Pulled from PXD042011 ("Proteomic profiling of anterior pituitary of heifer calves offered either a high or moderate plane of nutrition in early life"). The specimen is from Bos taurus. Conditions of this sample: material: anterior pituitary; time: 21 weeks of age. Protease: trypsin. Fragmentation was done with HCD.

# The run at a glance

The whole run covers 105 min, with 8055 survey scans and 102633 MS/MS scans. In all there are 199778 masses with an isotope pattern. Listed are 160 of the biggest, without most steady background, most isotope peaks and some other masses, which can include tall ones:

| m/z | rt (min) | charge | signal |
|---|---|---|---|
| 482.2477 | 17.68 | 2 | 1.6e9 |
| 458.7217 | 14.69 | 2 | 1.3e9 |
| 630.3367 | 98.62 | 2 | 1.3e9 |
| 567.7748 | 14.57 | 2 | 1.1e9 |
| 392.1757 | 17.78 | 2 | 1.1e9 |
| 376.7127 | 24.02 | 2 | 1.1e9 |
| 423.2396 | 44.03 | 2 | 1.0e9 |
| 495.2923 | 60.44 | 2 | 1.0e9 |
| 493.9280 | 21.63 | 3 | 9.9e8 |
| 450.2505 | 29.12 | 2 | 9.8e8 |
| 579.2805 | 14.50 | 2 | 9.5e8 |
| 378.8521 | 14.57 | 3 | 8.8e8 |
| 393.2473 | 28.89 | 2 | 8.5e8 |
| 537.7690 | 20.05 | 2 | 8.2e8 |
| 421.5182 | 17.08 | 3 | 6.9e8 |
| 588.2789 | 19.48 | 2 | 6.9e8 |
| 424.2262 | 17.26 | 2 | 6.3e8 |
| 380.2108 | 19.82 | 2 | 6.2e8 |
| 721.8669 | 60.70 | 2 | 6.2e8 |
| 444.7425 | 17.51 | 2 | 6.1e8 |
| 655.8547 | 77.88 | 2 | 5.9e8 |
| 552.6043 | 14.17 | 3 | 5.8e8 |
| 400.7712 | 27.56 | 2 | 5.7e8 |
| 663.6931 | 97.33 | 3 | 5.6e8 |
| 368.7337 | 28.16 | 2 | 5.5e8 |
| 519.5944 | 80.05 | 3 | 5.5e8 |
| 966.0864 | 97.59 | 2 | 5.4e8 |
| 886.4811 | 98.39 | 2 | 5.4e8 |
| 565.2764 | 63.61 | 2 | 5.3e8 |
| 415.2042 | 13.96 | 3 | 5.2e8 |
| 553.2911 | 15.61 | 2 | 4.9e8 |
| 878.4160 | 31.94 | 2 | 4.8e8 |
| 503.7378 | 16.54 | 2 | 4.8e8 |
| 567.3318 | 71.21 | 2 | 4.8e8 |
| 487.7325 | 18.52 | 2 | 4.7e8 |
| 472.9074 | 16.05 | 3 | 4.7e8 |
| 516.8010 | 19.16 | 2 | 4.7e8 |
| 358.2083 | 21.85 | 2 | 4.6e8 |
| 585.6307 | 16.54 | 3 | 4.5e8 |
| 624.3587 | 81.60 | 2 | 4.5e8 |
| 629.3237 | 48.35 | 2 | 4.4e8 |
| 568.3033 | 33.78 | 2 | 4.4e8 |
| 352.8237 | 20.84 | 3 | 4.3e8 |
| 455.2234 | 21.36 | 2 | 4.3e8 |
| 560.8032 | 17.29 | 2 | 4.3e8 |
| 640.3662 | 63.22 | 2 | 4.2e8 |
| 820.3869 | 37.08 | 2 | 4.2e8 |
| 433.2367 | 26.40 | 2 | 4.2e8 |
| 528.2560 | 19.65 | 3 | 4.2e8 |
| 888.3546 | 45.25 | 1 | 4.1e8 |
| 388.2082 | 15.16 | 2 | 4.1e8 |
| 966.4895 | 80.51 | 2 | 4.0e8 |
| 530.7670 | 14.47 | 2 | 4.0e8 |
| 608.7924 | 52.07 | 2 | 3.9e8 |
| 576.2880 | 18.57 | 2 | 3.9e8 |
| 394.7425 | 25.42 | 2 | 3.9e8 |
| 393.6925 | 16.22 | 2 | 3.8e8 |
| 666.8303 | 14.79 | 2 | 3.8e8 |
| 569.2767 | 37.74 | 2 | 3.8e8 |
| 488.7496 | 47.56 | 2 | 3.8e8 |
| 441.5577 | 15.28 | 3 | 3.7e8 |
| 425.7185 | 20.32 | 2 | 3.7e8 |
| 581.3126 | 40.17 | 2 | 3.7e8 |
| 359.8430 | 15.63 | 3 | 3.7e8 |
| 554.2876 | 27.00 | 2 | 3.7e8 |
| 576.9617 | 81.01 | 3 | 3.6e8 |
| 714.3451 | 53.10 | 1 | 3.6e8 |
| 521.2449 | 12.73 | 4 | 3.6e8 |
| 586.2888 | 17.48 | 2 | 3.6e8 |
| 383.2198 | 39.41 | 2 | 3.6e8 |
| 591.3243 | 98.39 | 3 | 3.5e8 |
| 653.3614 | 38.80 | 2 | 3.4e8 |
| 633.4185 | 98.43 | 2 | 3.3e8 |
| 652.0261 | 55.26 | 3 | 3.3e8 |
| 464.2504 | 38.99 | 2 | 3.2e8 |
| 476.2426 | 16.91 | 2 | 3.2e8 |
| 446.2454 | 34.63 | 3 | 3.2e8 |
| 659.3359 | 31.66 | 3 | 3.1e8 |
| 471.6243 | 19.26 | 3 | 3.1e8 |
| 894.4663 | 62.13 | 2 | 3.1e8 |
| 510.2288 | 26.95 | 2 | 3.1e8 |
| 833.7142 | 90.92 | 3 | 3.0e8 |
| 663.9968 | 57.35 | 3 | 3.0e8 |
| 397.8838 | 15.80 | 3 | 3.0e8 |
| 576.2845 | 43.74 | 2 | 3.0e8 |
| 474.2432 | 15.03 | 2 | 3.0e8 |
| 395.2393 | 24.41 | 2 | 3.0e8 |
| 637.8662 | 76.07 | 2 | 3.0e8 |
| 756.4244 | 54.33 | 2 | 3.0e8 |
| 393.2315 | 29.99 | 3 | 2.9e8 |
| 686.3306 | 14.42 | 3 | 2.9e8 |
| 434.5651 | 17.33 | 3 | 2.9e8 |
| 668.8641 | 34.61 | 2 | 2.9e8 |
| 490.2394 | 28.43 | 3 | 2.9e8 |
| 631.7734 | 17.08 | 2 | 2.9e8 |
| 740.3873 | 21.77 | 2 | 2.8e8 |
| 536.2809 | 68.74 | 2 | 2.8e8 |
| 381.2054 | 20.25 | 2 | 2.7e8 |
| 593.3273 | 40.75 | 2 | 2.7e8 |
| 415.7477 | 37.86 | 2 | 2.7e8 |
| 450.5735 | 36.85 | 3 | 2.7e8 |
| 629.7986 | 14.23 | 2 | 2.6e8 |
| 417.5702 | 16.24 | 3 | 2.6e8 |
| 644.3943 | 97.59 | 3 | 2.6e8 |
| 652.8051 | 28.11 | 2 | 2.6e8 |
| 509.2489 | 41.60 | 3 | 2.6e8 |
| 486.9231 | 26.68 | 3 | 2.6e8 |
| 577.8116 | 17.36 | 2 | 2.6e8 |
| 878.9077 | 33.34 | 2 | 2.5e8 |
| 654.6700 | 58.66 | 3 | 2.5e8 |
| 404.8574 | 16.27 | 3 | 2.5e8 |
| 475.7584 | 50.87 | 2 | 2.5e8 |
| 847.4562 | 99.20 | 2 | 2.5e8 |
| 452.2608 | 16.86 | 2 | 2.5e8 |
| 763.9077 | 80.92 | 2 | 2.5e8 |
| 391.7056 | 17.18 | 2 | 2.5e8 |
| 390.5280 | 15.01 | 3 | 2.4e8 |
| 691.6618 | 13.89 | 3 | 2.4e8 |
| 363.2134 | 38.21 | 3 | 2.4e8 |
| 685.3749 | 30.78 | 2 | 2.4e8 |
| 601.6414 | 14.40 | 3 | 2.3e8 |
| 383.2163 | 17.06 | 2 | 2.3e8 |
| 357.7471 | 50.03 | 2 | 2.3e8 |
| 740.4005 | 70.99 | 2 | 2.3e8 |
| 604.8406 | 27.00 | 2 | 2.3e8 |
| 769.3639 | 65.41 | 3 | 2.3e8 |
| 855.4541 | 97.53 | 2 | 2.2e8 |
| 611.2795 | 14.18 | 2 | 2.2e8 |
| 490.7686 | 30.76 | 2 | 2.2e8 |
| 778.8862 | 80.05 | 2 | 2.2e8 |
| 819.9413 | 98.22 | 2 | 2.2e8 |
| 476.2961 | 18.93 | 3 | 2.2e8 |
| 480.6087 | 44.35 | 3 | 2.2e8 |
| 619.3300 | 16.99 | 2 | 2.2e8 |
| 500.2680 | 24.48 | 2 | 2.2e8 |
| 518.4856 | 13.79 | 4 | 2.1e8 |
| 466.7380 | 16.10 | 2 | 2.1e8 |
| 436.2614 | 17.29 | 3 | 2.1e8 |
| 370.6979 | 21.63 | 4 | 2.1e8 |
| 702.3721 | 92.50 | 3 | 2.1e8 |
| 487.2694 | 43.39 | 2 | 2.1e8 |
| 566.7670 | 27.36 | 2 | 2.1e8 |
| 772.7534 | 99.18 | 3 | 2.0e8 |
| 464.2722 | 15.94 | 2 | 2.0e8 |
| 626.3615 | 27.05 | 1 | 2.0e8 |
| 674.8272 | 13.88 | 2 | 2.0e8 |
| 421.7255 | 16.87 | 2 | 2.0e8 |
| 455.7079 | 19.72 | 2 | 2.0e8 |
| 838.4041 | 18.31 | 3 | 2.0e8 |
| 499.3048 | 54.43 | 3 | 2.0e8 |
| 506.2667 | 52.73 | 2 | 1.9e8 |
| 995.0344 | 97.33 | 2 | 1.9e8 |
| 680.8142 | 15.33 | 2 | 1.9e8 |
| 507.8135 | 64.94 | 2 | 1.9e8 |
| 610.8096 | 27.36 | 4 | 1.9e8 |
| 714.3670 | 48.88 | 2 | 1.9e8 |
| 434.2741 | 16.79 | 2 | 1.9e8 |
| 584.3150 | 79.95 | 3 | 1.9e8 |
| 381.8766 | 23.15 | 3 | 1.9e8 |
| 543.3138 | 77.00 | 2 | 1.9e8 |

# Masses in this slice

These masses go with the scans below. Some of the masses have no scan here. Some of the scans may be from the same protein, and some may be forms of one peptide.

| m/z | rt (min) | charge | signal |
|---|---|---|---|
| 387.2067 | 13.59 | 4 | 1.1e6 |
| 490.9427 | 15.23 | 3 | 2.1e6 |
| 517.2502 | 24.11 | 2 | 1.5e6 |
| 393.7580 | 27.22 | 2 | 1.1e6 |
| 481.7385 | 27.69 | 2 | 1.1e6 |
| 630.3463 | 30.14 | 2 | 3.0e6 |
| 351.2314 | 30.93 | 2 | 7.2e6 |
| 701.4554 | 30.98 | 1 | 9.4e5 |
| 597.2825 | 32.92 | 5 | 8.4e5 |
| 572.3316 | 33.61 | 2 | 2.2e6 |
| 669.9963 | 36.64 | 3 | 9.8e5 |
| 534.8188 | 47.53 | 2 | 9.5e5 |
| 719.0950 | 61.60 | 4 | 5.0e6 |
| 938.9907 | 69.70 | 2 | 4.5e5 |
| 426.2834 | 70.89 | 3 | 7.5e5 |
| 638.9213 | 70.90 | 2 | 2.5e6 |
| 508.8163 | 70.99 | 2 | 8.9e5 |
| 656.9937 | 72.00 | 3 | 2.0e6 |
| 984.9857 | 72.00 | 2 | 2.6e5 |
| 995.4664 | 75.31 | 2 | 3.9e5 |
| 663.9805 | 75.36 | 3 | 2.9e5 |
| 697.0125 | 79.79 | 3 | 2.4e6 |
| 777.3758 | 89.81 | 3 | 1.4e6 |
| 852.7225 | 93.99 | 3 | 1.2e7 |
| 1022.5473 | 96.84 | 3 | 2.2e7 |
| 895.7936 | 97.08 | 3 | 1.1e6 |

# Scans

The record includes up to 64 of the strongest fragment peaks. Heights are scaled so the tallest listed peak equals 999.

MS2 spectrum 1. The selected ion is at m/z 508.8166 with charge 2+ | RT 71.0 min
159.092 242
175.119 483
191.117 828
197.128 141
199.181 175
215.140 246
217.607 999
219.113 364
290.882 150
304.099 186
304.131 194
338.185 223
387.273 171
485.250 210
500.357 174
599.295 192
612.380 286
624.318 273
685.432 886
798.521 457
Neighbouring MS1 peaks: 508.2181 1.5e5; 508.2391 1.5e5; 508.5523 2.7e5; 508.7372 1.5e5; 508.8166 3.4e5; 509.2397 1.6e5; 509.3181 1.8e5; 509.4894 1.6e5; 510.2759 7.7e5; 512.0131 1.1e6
Interpretation: AFLGQILVR
Confidence: 99%
Peaks accounted for: 685.432 y6, 191.117 a2, 175.119 y1, 798.521 y7, 219.113 b2, 500.357 y4, 387.273 y3

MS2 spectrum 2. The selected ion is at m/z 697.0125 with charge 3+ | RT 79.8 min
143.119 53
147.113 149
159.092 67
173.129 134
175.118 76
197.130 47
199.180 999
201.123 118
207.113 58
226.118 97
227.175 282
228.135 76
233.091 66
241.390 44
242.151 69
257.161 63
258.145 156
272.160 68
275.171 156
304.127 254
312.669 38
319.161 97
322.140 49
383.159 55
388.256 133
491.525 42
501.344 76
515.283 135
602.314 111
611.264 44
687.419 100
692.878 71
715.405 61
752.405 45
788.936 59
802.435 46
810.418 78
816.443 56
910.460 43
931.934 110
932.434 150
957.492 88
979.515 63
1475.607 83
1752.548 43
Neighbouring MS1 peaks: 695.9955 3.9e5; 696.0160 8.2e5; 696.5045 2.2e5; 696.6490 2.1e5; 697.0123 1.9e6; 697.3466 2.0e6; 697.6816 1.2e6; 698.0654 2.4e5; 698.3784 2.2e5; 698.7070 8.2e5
Interpretation: LIFSGDEHDSSVDWLLQK
Confidence: 90%
Peaks accounted for: 199.180 a2, 227.175 b2, 258.145 y2-NH3, 275.171 y2, 932.434 y16++ M+1, 147.113 y1, 388.256 y3, 931.934 y16++, 687.419 y5, 501.344 y4, 242.151 int. LQ, 159.092 W immonium, 257.161 y2-H2O

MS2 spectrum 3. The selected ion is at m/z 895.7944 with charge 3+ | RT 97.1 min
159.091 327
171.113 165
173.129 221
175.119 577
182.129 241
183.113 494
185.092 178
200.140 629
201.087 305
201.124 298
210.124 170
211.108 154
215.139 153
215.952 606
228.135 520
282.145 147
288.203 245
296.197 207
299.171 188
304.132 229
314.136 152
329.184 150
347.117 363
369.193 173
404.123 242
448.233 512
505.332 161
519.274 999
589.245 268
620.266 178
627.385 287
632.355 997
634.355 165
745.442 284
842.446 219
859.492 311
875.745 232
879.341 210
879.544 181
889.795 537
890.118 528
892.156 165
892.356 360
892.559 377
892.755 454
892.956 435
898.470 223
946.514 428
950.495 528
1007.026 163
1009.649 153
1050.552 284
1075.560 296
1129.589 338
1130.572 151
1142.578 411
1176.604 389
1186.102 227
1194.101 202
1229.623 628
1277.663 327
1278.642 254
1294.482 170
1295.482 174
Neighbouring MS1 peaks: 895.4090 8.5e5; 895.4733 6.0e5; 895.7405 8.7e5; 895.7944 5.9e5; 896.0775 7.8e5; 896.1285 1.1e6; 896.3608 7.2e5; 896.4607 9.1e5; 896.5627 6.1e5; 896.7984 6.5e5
Interpretation: QVAEGTSISEMWQNDLRPLLIER
Confidence: 90%
Peaks accounted for: 200.140 a2, 1229.623 y21++, 175.119 y1, 889.795 precursor-H2O+++, 950.495 y15++, 890.118 precursor-NH3+++, 228.135 b2, 1129.589 y19++, 159.091 W immonium, 1050.552 y17++, 898.470 y14-NH3++, 842.446 y13++, 1194.101 y20++, 299.171 b3, 879.544 y7-NH3, 210.124 b2-H2O, 1007.026 y16++, 505.332 y8++, 211.108 b2-NH3, 1009.649 y8, 282.145 b3-NH3

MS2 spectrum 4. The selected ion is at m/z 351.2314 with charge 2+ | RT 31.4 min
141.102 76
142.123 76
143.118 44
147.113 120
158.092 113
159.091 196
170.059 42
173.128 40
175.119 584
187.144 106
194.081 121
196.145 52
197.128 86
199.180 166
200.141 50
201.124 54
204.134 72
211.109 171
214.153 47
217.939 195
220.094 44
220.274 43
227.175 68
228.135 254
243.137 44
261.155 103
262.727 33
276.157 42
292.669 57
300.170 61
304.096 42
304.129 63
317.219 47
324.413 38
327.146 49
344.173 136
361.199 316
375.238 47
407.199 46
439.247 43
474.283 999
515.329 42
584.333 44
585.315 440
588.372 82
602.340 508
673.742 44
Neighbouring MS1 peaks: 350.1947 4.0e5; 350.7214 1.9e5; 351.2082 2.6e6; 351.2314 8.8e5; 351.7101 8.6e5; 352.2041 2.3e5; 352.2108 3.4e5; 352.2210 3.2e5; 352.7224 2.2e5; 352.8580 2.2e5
Interpretation: ILTGLGK
Confidence: 90%
Peaks accounted for: 199.180 a2, 147.113 y1, 588.372 y6, 204.134 y2, 227.175 b2, 317.219 y3

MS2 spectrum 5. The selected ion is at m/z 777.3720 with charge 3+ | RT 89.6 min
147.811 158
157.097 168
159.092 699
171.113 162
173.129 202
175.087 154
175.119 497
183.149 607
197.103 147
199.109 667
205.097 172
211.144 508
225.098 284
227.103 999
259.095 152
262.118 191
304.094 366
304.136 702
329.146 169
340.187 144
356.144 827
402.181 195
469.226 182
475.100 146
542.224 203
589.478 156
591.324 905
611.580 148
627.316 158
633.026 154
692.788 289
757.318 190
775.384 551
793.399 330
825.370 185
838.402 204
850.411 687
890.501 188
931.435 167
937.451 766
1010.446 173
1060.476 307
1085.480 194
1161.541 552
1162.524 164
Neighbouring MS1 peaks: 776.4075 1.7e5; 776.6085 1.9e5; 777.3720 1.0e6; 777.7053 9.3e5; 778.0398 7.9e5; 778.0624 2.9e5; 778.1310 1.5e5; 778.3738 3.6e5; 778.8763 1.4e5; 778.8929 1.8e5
Interpretation: LPEEWSQWLSHSGW(+15.99)PGYVR
Confidence: 85%
Not ruled out: LPEEWSQWLSHSGWP(+15.99)GYVR (5%)
Localization is not certain.
Peaks accounted for (best match): 227.103 int. PE, 591.324 y5, 356.144 int. PEE, 937.451 y8, 159.092 W immonium, 850.411 y7, 199.109 int. PE-CO, 183.149 a2, 1161.541 y10, 211.144 b2, 175.119 y1, 793.399 y6, 1060.476 y17++, 225.098 int. SH, 838.402 y14++, 542.224 int. PEEW, 757.318 int. PEEWSQ, 469.226 b4, 931.435 y15++, 197.103 int. SH-CO, 340.187 b3

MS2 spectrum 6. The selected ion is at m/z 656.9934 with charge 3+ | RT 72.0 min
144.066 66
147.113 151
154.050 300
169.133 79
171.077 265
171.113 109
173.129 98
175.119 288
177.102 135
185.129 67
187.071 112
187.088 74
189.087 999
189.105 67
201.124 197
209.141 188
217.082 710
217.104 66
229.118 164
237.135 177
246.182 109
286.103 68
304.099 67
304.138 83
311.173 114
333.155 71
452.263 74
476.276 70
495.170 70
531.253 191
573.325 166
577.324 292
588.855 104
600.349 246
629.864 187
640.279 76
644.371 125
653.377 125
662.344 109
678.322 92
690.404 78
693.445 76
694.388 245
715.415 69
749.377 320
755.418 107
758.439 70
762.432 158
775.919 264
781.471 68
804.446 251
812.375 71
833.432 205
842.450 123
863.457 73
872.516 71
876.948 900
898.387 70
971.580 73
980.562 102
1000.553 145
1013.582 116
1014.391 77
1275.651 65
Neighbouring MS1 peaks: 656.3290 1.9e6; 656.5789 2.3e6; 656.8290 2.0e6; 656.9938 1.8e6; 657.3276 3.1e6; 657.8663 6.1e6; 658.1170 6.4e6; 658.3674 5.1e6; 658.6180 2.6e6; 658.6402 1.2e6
Interpretation: SESDYEILERFPGASLR
Confidence: 99%
Peaks accounted for: 189.087 a2, 876.948 y15++, 217.082 b2, 175.119 y1, 775.919 y13++, 600.349 y6, 694.388 y12++, 833.432 y14++, 201.124 int. SL, 629.864 y11++, 573.325 y10++, 173.129 int. SL-CO, 452.263 y8++, 495.170 int. ESDY, 286.103 b3-H2O

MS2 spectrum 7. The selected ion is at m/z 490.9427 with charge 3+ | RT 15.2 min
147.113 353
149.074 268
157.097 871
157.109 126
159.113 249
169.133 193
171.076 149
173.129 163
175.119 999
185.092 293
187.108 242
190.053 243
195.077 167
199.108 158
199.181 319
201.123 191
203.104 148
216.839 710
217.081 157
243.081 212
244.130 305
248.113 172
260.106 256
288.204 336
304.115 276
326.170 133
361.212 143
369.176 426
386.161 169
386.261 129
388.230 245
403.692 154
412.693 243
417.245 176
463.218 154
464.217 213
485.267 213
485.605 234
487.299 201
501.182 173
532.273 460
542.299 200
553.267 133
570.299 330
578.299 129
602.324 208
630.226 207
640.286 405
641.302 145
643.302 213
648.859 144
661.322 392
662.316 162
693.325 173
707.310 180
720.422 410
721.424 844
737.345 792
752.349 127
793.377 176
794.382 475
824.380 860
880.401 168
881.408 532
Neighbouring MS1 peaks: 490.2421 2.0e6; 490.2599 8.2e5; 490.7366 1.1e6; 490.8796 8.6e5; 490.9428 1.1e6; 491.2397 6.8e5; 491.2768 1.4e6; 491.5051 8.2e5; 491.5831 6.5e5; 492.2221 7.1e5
Interpretation: RVLNTERDVVNR
Confidence: 90%
Peaks accounted for: 175.119 y1, 388.230 y3, 485.605 precursor-NH3+++ M+1, 485.267 precursor-NH3+++, 602.324 y5, 487.299 y4, 542.299 b9++, 648.859 b11++, 157.109 y1-H2O

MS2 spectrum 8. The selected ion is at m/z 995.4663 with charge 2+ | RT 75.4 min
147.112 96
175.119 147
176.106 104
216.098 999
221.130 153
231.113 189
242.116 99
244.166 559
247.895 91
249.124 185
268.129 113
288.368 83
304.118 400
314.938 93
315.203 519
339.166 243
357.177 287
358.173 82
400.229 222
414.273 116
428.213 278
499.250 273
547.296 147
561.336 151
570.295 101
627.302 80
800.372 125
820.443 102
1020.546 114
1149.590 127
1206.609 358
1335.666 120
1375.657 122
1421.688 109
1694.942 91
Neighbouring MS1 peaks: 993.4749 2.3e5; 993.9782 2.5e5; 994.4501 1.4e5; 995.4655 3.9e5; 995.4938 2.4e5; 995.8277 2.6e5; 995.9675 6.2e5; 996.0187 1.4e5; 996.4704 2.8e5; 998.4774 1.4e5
Interpretation: FTYDQEGESLQMFVAPK
Confidence: 99%
Peaks accounted for: 244.166 y2, 315.203 y3, 1206.609 y11, 231.113 b2-H2O, 249.124 b2, 221.130 a2, 561.336 y5, 1149.590 y10, 1335.666 y12, 414.273 y4, 1020.546 y9, 820.443 y7, 147.112 y1

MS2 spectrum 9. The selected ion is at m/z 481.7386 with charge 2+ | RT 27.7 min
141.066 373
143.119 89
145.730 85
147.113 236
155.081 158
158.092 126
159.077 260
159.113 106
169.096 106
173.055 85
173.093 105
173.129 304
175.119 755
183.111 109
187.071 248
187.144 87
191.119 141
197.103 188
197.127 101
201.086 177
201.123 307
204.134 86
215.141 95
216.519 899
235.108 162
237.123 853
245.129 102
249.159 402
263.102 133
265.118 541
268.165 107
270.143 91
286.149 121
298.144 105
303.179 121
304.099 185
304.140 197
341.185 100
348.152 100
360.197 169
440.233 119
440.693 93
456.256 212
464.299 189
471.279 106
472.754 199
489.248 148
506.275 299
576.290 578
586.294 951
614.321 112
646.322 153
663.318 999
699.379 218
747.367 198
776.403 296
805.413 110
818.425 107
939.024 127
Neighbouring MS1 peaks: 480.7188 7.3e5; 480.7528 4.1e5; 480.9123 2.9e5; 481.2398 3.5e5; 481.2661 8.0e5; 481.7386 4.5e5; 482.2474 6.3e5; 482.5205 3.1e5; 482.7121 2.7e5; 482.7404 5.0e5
Interpretation: ADLSSWQR
Confidence: 99%
Peaks accounted for: 663.318 y5, 175.119 y1, 576.290 y4, 776.403 y6, 159.077 a2, 187.071 b2, 158.092 y1-NH3, 303.179 y2, 286.149 y2-NH3

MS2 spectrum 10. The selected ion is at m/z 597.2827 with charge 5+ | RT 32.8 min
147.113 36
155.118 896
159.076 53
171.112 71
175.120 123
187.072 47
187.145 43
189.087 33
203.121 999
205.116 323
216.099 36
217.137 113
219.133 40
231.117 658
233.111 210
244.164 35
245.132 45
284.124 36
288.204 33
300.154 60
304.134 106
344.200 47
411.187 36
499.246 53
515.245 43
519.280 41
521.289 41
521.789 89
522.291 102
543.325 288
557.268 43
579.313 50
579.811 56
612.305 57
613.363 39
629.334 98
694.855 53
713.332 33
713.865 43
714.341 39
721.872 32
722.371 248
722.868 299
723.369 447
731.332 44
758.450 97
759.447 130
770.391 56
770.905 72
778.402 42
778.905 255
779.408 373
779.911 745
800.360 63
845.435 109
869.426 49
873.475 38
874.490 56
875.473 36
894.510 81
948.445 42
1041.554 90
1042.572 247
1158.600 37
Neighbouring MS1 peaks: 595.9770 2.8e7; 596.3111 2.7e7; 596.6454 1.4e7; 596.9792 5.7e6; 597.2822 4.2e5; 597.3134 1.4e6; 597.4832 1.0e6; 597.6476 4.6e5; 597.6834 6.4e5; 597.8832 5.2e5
Interpretation: VDRADSSSEGGSPPTDYVTLHQEHELR
Confidence: 90%
Peaks accounted for: 175.120 y1, 800.360 b8-H2O, 612.305 y15+++, 770.391 y12++, 869.426 y14++, 731.332 b7, 557.268 b5, 288.204 y2, 713.332 b7-H2O
Looks chimeric with: VMLGETNPADSKPGTIR, charge 3, m/z 595.98; its peaks: 231.117 b2, 344.200 b3, 543.325 y5, 758.450 y7, 873.475 y8

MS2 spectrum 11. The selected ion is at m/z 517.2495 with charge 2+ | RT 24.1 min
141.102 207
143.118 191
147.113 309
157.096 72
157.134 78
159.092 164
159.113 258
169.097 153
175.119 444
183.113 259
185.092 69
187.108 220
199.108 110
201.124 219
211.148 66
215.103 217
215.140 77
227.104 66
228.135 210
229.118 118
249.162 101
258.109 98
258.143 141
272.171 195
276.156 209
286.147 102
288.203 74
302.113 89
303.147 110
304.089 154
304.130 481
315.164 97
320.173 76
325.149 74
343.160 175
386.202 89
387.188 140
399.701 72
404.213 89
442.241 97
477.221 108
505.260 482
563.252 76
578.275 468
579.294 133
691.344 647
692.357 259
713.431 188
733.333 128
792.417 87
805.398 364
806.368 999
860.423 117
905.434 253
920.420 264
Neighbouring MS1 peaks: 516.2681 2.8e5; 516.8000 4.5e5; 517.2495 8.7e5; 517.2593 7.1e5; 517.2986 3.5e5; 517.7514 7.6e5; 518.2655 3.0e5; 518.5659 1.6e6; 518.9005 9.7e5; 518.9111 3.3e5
Interpretation: GAVDWTQEK
Confidence: 99%
Peaks accounted for: 806.368 y6, 691.344 y5, 505.260 y4, 147.113 y1, 905.434 y7, 228.135 b3, 276.156 y2, 343.160 b4, 159.092 W immonium, 258.143 y2-H2O, 387.188 y3-NH3, 315.164 a4, 386.202 y3-H2O, 404.213 y3, 325.149 b4-H2O

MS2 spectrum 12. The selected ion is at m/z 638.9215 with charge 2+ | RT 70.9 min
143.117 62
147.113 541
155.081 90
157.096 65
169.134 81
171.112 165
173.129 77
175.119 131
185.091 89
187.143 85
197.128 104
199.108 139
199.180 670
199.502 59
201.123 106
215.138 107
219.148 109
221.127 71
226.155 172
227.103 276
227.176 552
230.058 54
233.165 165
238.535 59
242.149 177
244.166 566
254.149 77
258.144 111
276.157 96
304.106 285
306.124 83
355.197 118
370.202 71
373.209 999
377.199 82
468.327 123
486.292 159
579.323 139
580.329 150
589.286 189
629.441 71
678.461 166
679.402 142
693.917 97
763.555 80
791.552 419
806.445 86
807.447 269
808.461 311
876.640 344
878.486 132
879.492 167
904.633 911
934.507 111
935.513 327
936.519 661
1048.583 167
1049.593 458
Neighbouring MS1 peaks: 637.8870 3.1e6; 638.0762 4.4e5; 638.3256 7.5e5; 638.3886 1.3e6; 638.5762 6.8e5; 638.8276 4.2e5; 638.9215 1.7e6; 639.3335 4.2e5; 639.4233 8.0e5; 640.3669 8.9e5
Interpretation: RVLVPLLLPEK
Confidence: 99%
Peaks accounted for: 373.209 y3, 904.633 b8, 147.113 y1, 791.552 b7, 876.640 a8, 678.461 b6, 486.292 y4, 468.327 b4, 355.197 y3-H2O, 258.144 y2-H2O, 276.157 y2, 763.555 a7

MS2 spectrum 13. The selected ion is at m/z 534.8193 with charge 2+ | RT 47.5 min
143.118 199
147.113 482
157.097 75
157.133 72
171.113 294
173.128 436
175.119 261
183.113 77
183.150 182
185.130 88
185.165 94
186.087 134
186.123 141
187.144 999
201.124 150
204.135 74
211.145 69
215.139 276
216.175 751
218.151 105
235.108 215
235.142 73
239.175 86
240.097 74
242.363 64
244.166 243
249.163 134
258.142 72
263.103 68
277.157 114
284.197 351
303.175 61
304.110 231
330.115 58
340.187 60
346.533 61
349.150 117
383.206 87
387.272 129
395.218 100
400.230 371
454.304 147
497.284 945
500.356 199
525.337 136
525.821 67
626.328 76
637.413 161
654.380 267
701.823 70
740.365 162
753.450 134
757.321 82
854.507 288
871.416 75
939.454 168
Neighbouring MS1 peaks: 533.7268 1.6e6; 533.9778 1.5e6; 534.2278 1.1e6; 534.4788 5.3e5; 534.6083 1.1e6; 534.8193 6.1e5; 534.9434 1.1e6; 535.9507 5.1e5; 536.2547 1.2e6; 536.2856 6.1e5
Interpretation: TLTVEAPLPK
Confidence: 99%
Peaks accounted for: 187.144 a2, 147.113 y1, 854.507 y8, 215.139 b2, 654.380 y6, 244.166 y2, 454.304 y4, 525.337 y5, 753.450 y7, 525.821 precursor-H2O++

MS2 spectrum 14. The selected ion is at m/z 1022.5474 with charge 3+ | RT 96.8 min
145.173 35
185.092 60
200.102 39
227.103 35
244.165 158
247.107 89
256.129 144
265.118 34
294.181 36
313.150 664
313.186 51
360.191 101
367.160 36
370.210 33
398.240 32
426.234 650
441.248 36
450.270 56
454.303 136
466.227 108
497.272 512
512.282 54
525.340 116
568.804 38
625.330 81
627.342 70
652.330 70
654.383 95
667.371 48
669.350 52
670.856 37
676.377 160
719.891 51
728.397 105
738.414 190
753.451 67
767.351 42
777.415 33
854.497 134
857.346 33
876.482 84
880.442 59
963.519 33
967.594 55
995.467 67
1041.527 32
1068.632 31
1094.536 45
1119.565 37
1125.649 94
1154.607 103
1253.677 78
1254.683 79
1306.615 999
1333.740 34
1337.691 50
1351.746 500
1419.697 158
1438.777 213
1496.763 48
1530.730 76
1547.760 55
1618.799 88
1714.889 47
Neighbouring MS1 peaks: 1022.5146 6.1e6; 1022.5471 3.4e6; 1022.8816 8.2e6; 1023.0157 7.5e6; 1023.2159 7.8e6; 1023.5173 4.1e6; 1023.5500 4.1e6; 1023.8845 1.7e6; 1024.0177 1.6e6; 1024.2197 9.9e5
Compared with scan 13, this peptide measures about 1997.00 Da heavier. Shared peaks include scan 13's y2, y4, y5, y6, y7 and y8.
Interpretation: YTLPPGVDPTLVSSSLSPEGTLTVEAPLPK
Confidence: 99%
Peaks accounted for: 1351.746 y13, 1438.777 y14, 676.377 y13++, 244.165 y2, 454.303 y4, 854.497 y8, 525.340 y5, 466.227 int. PPGVD, 728.397 b7, 1154.607 b11, 360.191 b3-H2O, 654.383 y6, 1125.649 y11, 247.107 b2-H2O, 1254.683 y12, 1253.677 b12, 753.451 y7, 719.891 y14++, 1496.763 b15-H2O, 667.371 y13-H2O++, 1714.889 b17, 265.118 b2, 1333.740 y13-H2O, 1041.527 b10, 1068.632 y10

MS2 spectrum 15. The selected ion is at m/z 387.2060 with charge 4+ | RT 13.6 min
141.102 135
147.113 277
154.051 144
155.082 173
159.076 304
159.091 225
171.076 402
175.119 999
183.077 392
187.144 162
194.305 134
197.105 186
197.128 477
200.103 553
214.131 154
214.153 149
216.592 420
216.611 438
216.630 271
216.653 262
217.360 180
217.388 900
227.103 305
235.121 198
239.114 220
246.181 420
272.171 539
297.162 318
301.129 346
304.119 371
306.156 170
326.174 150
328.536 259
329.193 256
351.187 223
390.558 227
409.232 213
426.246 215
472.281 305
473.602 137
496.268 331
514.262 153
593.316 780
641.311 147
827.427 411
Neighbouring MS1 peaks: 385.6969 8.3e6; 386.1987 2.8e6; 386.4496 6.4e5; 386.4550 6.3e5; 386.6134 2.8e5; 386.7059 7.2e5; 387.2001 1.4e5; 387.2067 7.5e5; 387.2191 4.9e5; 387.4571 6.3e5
Interpretation: AQLPAHTPHPSHPR
Confidence: 99%
Peaks accounted for: 175.119 y1, 593.316 y5, 200.103 b2, 272.171 y2, 827.427 y7, 183.077 b2-NH3, 496.268 y4, 297.162 y5++, 351.187 b7-H2O++, 409.232 y3, 306.156 int. PAH

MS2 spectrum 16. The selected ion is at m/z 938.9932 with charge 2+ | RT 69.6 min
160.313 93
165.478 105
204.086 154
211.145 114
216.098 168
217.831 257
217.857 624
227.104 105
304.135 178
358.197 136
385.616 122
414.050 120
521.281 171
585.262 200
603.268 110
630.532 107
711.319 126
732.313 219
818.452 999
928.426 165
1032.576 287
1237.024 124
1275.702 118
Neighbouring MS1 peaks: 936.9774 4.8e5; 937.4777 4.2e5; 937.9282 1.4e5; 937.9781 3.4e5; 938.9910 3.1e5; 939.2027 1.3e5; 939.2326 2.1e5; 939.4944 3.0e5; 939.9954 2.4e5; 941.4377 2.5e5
Interpretation: (+57.02)-SATQSAEITIPVTFQAR
Confidence: 35%
Peaks accounted for: 818.452 y7, 1032.576 y9, 732.313 b7, 585.262 b6-H2O, 521.281 y4, 216.098 b2, 928.426 b9-H2O, 211.145 int. IP, 603.268 b6

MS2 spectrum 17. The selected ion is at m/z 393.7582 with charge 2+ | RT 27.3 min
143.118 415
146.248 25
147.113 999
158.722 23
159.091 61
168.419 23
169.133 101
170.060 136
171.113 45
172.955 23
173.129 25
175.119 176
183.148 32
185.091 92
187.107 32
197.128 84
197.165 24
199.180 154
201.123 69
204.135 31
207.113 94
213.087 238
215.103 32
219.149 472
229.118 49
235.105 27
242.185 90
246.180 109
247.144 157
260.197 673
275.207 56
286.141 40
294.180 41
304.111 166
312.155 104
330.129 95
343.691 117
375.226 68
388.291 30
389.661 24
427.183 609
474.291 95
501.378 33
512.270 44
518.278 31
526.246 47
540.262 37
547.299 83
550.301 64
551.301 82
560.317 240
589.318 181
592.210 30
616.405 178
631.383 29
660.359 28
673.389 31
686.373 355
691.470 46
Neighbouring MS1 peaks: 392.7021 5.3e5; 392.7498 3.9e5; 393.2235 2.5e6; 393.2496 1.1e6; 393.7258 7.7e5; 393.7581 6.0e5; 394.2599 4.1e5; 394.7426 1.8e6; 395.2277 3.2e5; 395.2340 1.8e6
Interpretation: GLDLLKK
Confidence: 45%
Not ruled out: GIDLLKK (45%)
I/L variants: identical fragment masses.
Peaks accounted for (best match): 147.113 y1, 143.118 a2, 616.405 y5, 275.207 y2, 171.113 b2, 286.141 b3, 501.378 y4, 388.291 y3

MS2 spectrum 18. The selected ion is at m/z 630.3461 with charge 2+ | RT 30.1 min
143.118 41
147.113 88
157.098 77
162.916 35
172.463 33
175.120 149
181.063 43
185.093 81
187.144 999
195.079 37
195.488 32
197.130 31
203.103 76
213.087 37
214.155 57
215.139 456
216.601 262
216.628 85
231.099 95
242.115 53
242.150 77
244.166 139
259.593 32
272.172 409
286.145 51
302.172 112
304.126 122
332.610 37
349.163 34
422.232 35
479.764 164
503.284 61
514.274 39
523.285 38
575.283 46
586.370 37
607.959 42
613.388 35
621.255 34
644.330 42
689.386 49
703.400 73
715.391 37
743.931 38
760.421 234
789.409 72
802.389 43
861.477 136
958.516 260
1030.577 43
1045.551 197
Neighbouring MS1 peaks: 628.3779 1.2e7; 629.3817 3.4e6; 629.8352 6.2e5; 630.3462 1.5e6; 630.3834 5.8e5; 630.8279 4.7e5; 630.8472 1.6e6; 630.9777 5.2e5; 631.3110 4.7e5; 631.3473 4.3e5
Interpretation: TLSPTGSITSAPK
Confidence: 99%
Peaks accounted for: 187.144 a2, 215.139 b2, 958.516 y10, 760.421 y8, 1045.551 y11, 479.764 y10++, 244.166 y2, 861.477 y9, 302.172 b3, 147.113 y1, 185.093 int. SP, 157.098 int. SP-CO, 703.400 y7, 503.284 y5, 644.330 b7, 514.274 y11-H2O++, 523.285 y11++, 422.232 y9-H2O++, 197.130 b2-H2O

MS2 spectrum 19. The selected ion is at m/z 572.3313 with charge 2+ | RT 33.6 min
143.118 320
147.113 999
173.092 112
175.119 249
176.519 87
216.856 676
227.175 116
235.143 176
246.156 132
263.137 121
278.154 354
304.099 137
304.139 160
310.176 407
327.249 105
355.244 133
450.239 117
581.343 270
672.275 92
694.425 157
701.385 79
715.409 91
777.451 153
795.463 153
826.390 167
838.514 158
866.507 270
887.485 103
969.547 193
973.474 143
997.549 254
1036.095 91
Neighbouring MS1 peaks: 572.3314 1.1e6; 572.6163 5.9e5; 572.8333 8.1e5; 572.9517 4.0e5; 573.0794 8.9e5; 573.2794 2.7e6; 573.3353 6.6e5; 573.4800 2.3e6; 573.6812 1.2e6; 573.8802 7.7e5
Interpretation: RVVPEITAMK
Confidence: 99%
Peaks accounted for: 147.113 y1, 278.154 y2, 866.507 b8, 581.343 b5, 997.549 b9, 969.547 y9-H2O, 838.514 a8, 694.425 b6, 795.463 b7, 777.451 b7-H2O, 355.244 b3, 450.239 y4, 173.092 int. TA, 327.249 a3

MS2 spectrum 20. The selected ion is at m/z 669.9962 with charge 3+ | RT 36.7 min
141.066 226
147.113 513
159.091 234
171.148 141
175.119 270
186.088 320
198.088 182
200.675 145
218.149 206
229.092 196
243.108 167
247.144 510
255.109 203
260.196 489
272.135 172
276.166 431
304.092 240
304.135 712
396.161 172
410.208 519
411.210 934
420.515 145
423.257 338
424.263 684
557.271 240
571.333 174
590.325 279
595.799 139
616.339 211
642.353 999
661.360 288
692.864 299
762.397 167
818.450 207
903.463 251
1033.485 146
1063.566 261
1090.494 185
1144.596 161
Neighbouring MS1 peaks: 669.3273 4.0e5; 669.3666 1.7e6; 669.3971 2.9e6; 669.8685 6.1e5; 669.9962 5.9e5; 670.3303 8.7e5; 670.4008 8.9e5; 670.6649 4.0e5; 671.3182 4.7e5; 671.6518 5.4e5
Interpretation: AGGGGGGAGAGGHGALTWVNNAAK
Confidence: 90%
Peaks accounted for: 147.113 y1, 186.088 b3, 903.463 y8, 159.091 W immonium, 616.339 y6, 218.149 y2, 396.161 b7-H2O, 243.108 b4, 762.397 y16++, 1144.596 y11

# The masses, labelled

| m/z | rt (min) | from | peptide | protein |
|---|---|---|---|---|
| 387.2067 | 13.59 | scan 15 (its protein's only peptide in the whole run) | AQLPAHTPHPSHPR | STIM2 (rests on one peptide) |
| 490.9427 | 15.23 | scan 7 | RVLNTERDVVNR | QSOX1 |
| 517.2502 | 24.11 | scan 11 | GAVDWTQEK | QPCT |
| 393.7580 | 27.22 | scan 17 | GLDLLKK (I or L uncertain) | MATR3 |
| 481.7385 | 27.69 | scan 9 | ADLSSWQR | SUN1 |
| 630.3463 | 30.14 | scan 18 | TLSPTGSITSAPK | SUN1 |
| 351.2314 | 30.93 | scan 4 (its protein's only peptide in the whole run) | ILTGLGK | CAPS2 (rests on one peptide) |
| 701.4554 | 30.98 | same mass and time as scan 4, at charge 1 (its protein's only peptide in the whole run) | ILTGLGK | CAPS2 (rests on one peptide) |
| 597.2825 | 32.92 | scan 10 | VDRADSSSEGGSPPTDYVTLHQEHELR | SUN1 |
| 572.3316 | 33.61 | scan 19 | RVVPEITAMK | TOP2B |
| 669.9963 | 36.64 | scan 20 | AGGGGGGAGAGGHGALTWVNNAAK | TOP2B |
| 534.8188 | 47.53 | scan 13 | TLTVEAPLPK | HSPB1 |
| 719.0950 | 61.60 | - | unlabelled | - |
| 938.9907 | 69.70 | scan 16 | (+57.02)-SATQSAEITIPVTFQAR (only a guess) | HSPB1, if the peptide is right |
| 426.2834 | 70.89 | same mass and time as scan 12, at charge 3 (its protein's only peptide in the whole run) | RVLVPLLLPEK | MPDU1 (rests on one peptide) |
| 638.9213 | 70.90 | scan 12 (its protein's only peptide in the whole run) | RVLVPLLLPEK | MPDU1 (rests on one peptide) |
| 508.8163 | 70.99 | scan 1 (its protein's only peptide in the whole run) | AFLGQILVR | MPG (rests on one peptide) |
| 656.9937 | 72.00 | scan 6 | SESDYEILERFPGASLR | IARS1 |
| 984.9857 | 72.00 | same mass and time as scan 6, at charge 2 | SESDYEILERFPGASLR | IARS1 |
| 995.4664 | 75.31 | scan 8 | FTYDQEGESLQMFVAPK | SUN1 |
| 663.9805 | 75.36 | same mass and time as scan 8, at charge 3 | FTYDQEGESLQMFVAPK | SUN1 |
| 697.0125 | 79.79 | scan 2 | LIFSGDEHDSSVDWLLQK | SUN1 |
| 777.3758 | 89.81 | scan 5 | LPEEWSQWLSHSGW(+15.99)PGYVR (site uncertain) | HSPB1 |
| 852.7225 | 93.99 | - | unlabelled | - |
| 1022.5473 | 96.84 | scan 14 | YTLPPGVDPTLVSSSLSPEGTLTVEAPLPK | HSPB1 |
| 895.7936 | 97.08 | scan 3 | QVAEGTSISEMWQNDLRPLLIER | QPCT |

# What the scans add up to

- Scans 2, 8, 9, 10 and 18: 5 peptides of Sad1 and UNC84 domain containing 1 (SUN1, A0AAA9U142). These scans cover residues 508-534, 589-596, 621-638, 801-813 and 834-850 of its 886 residues.
- Scans 3 and 11: 2 peptides of Glutaminyl-peptide cyclotransferase (QPCT, Q28120). These scans cover residues 32-40 and 55-77 of its 361 residues.
- Scans 5, 13 and 14: 3 peptides of Heat shock protein beta-1 (HSPB1, Q3T149). These scans cover residues 39-57 and 138-167 of its 201 residues. Scan 16 may belong here too.
- Scans 19 and 20: 2 peptides of DNA topoisomerase 2 (TOP2B, A0AAA9T1Q6). These scans cover residues 4-27 and 1235-1244 of its 1614 residues.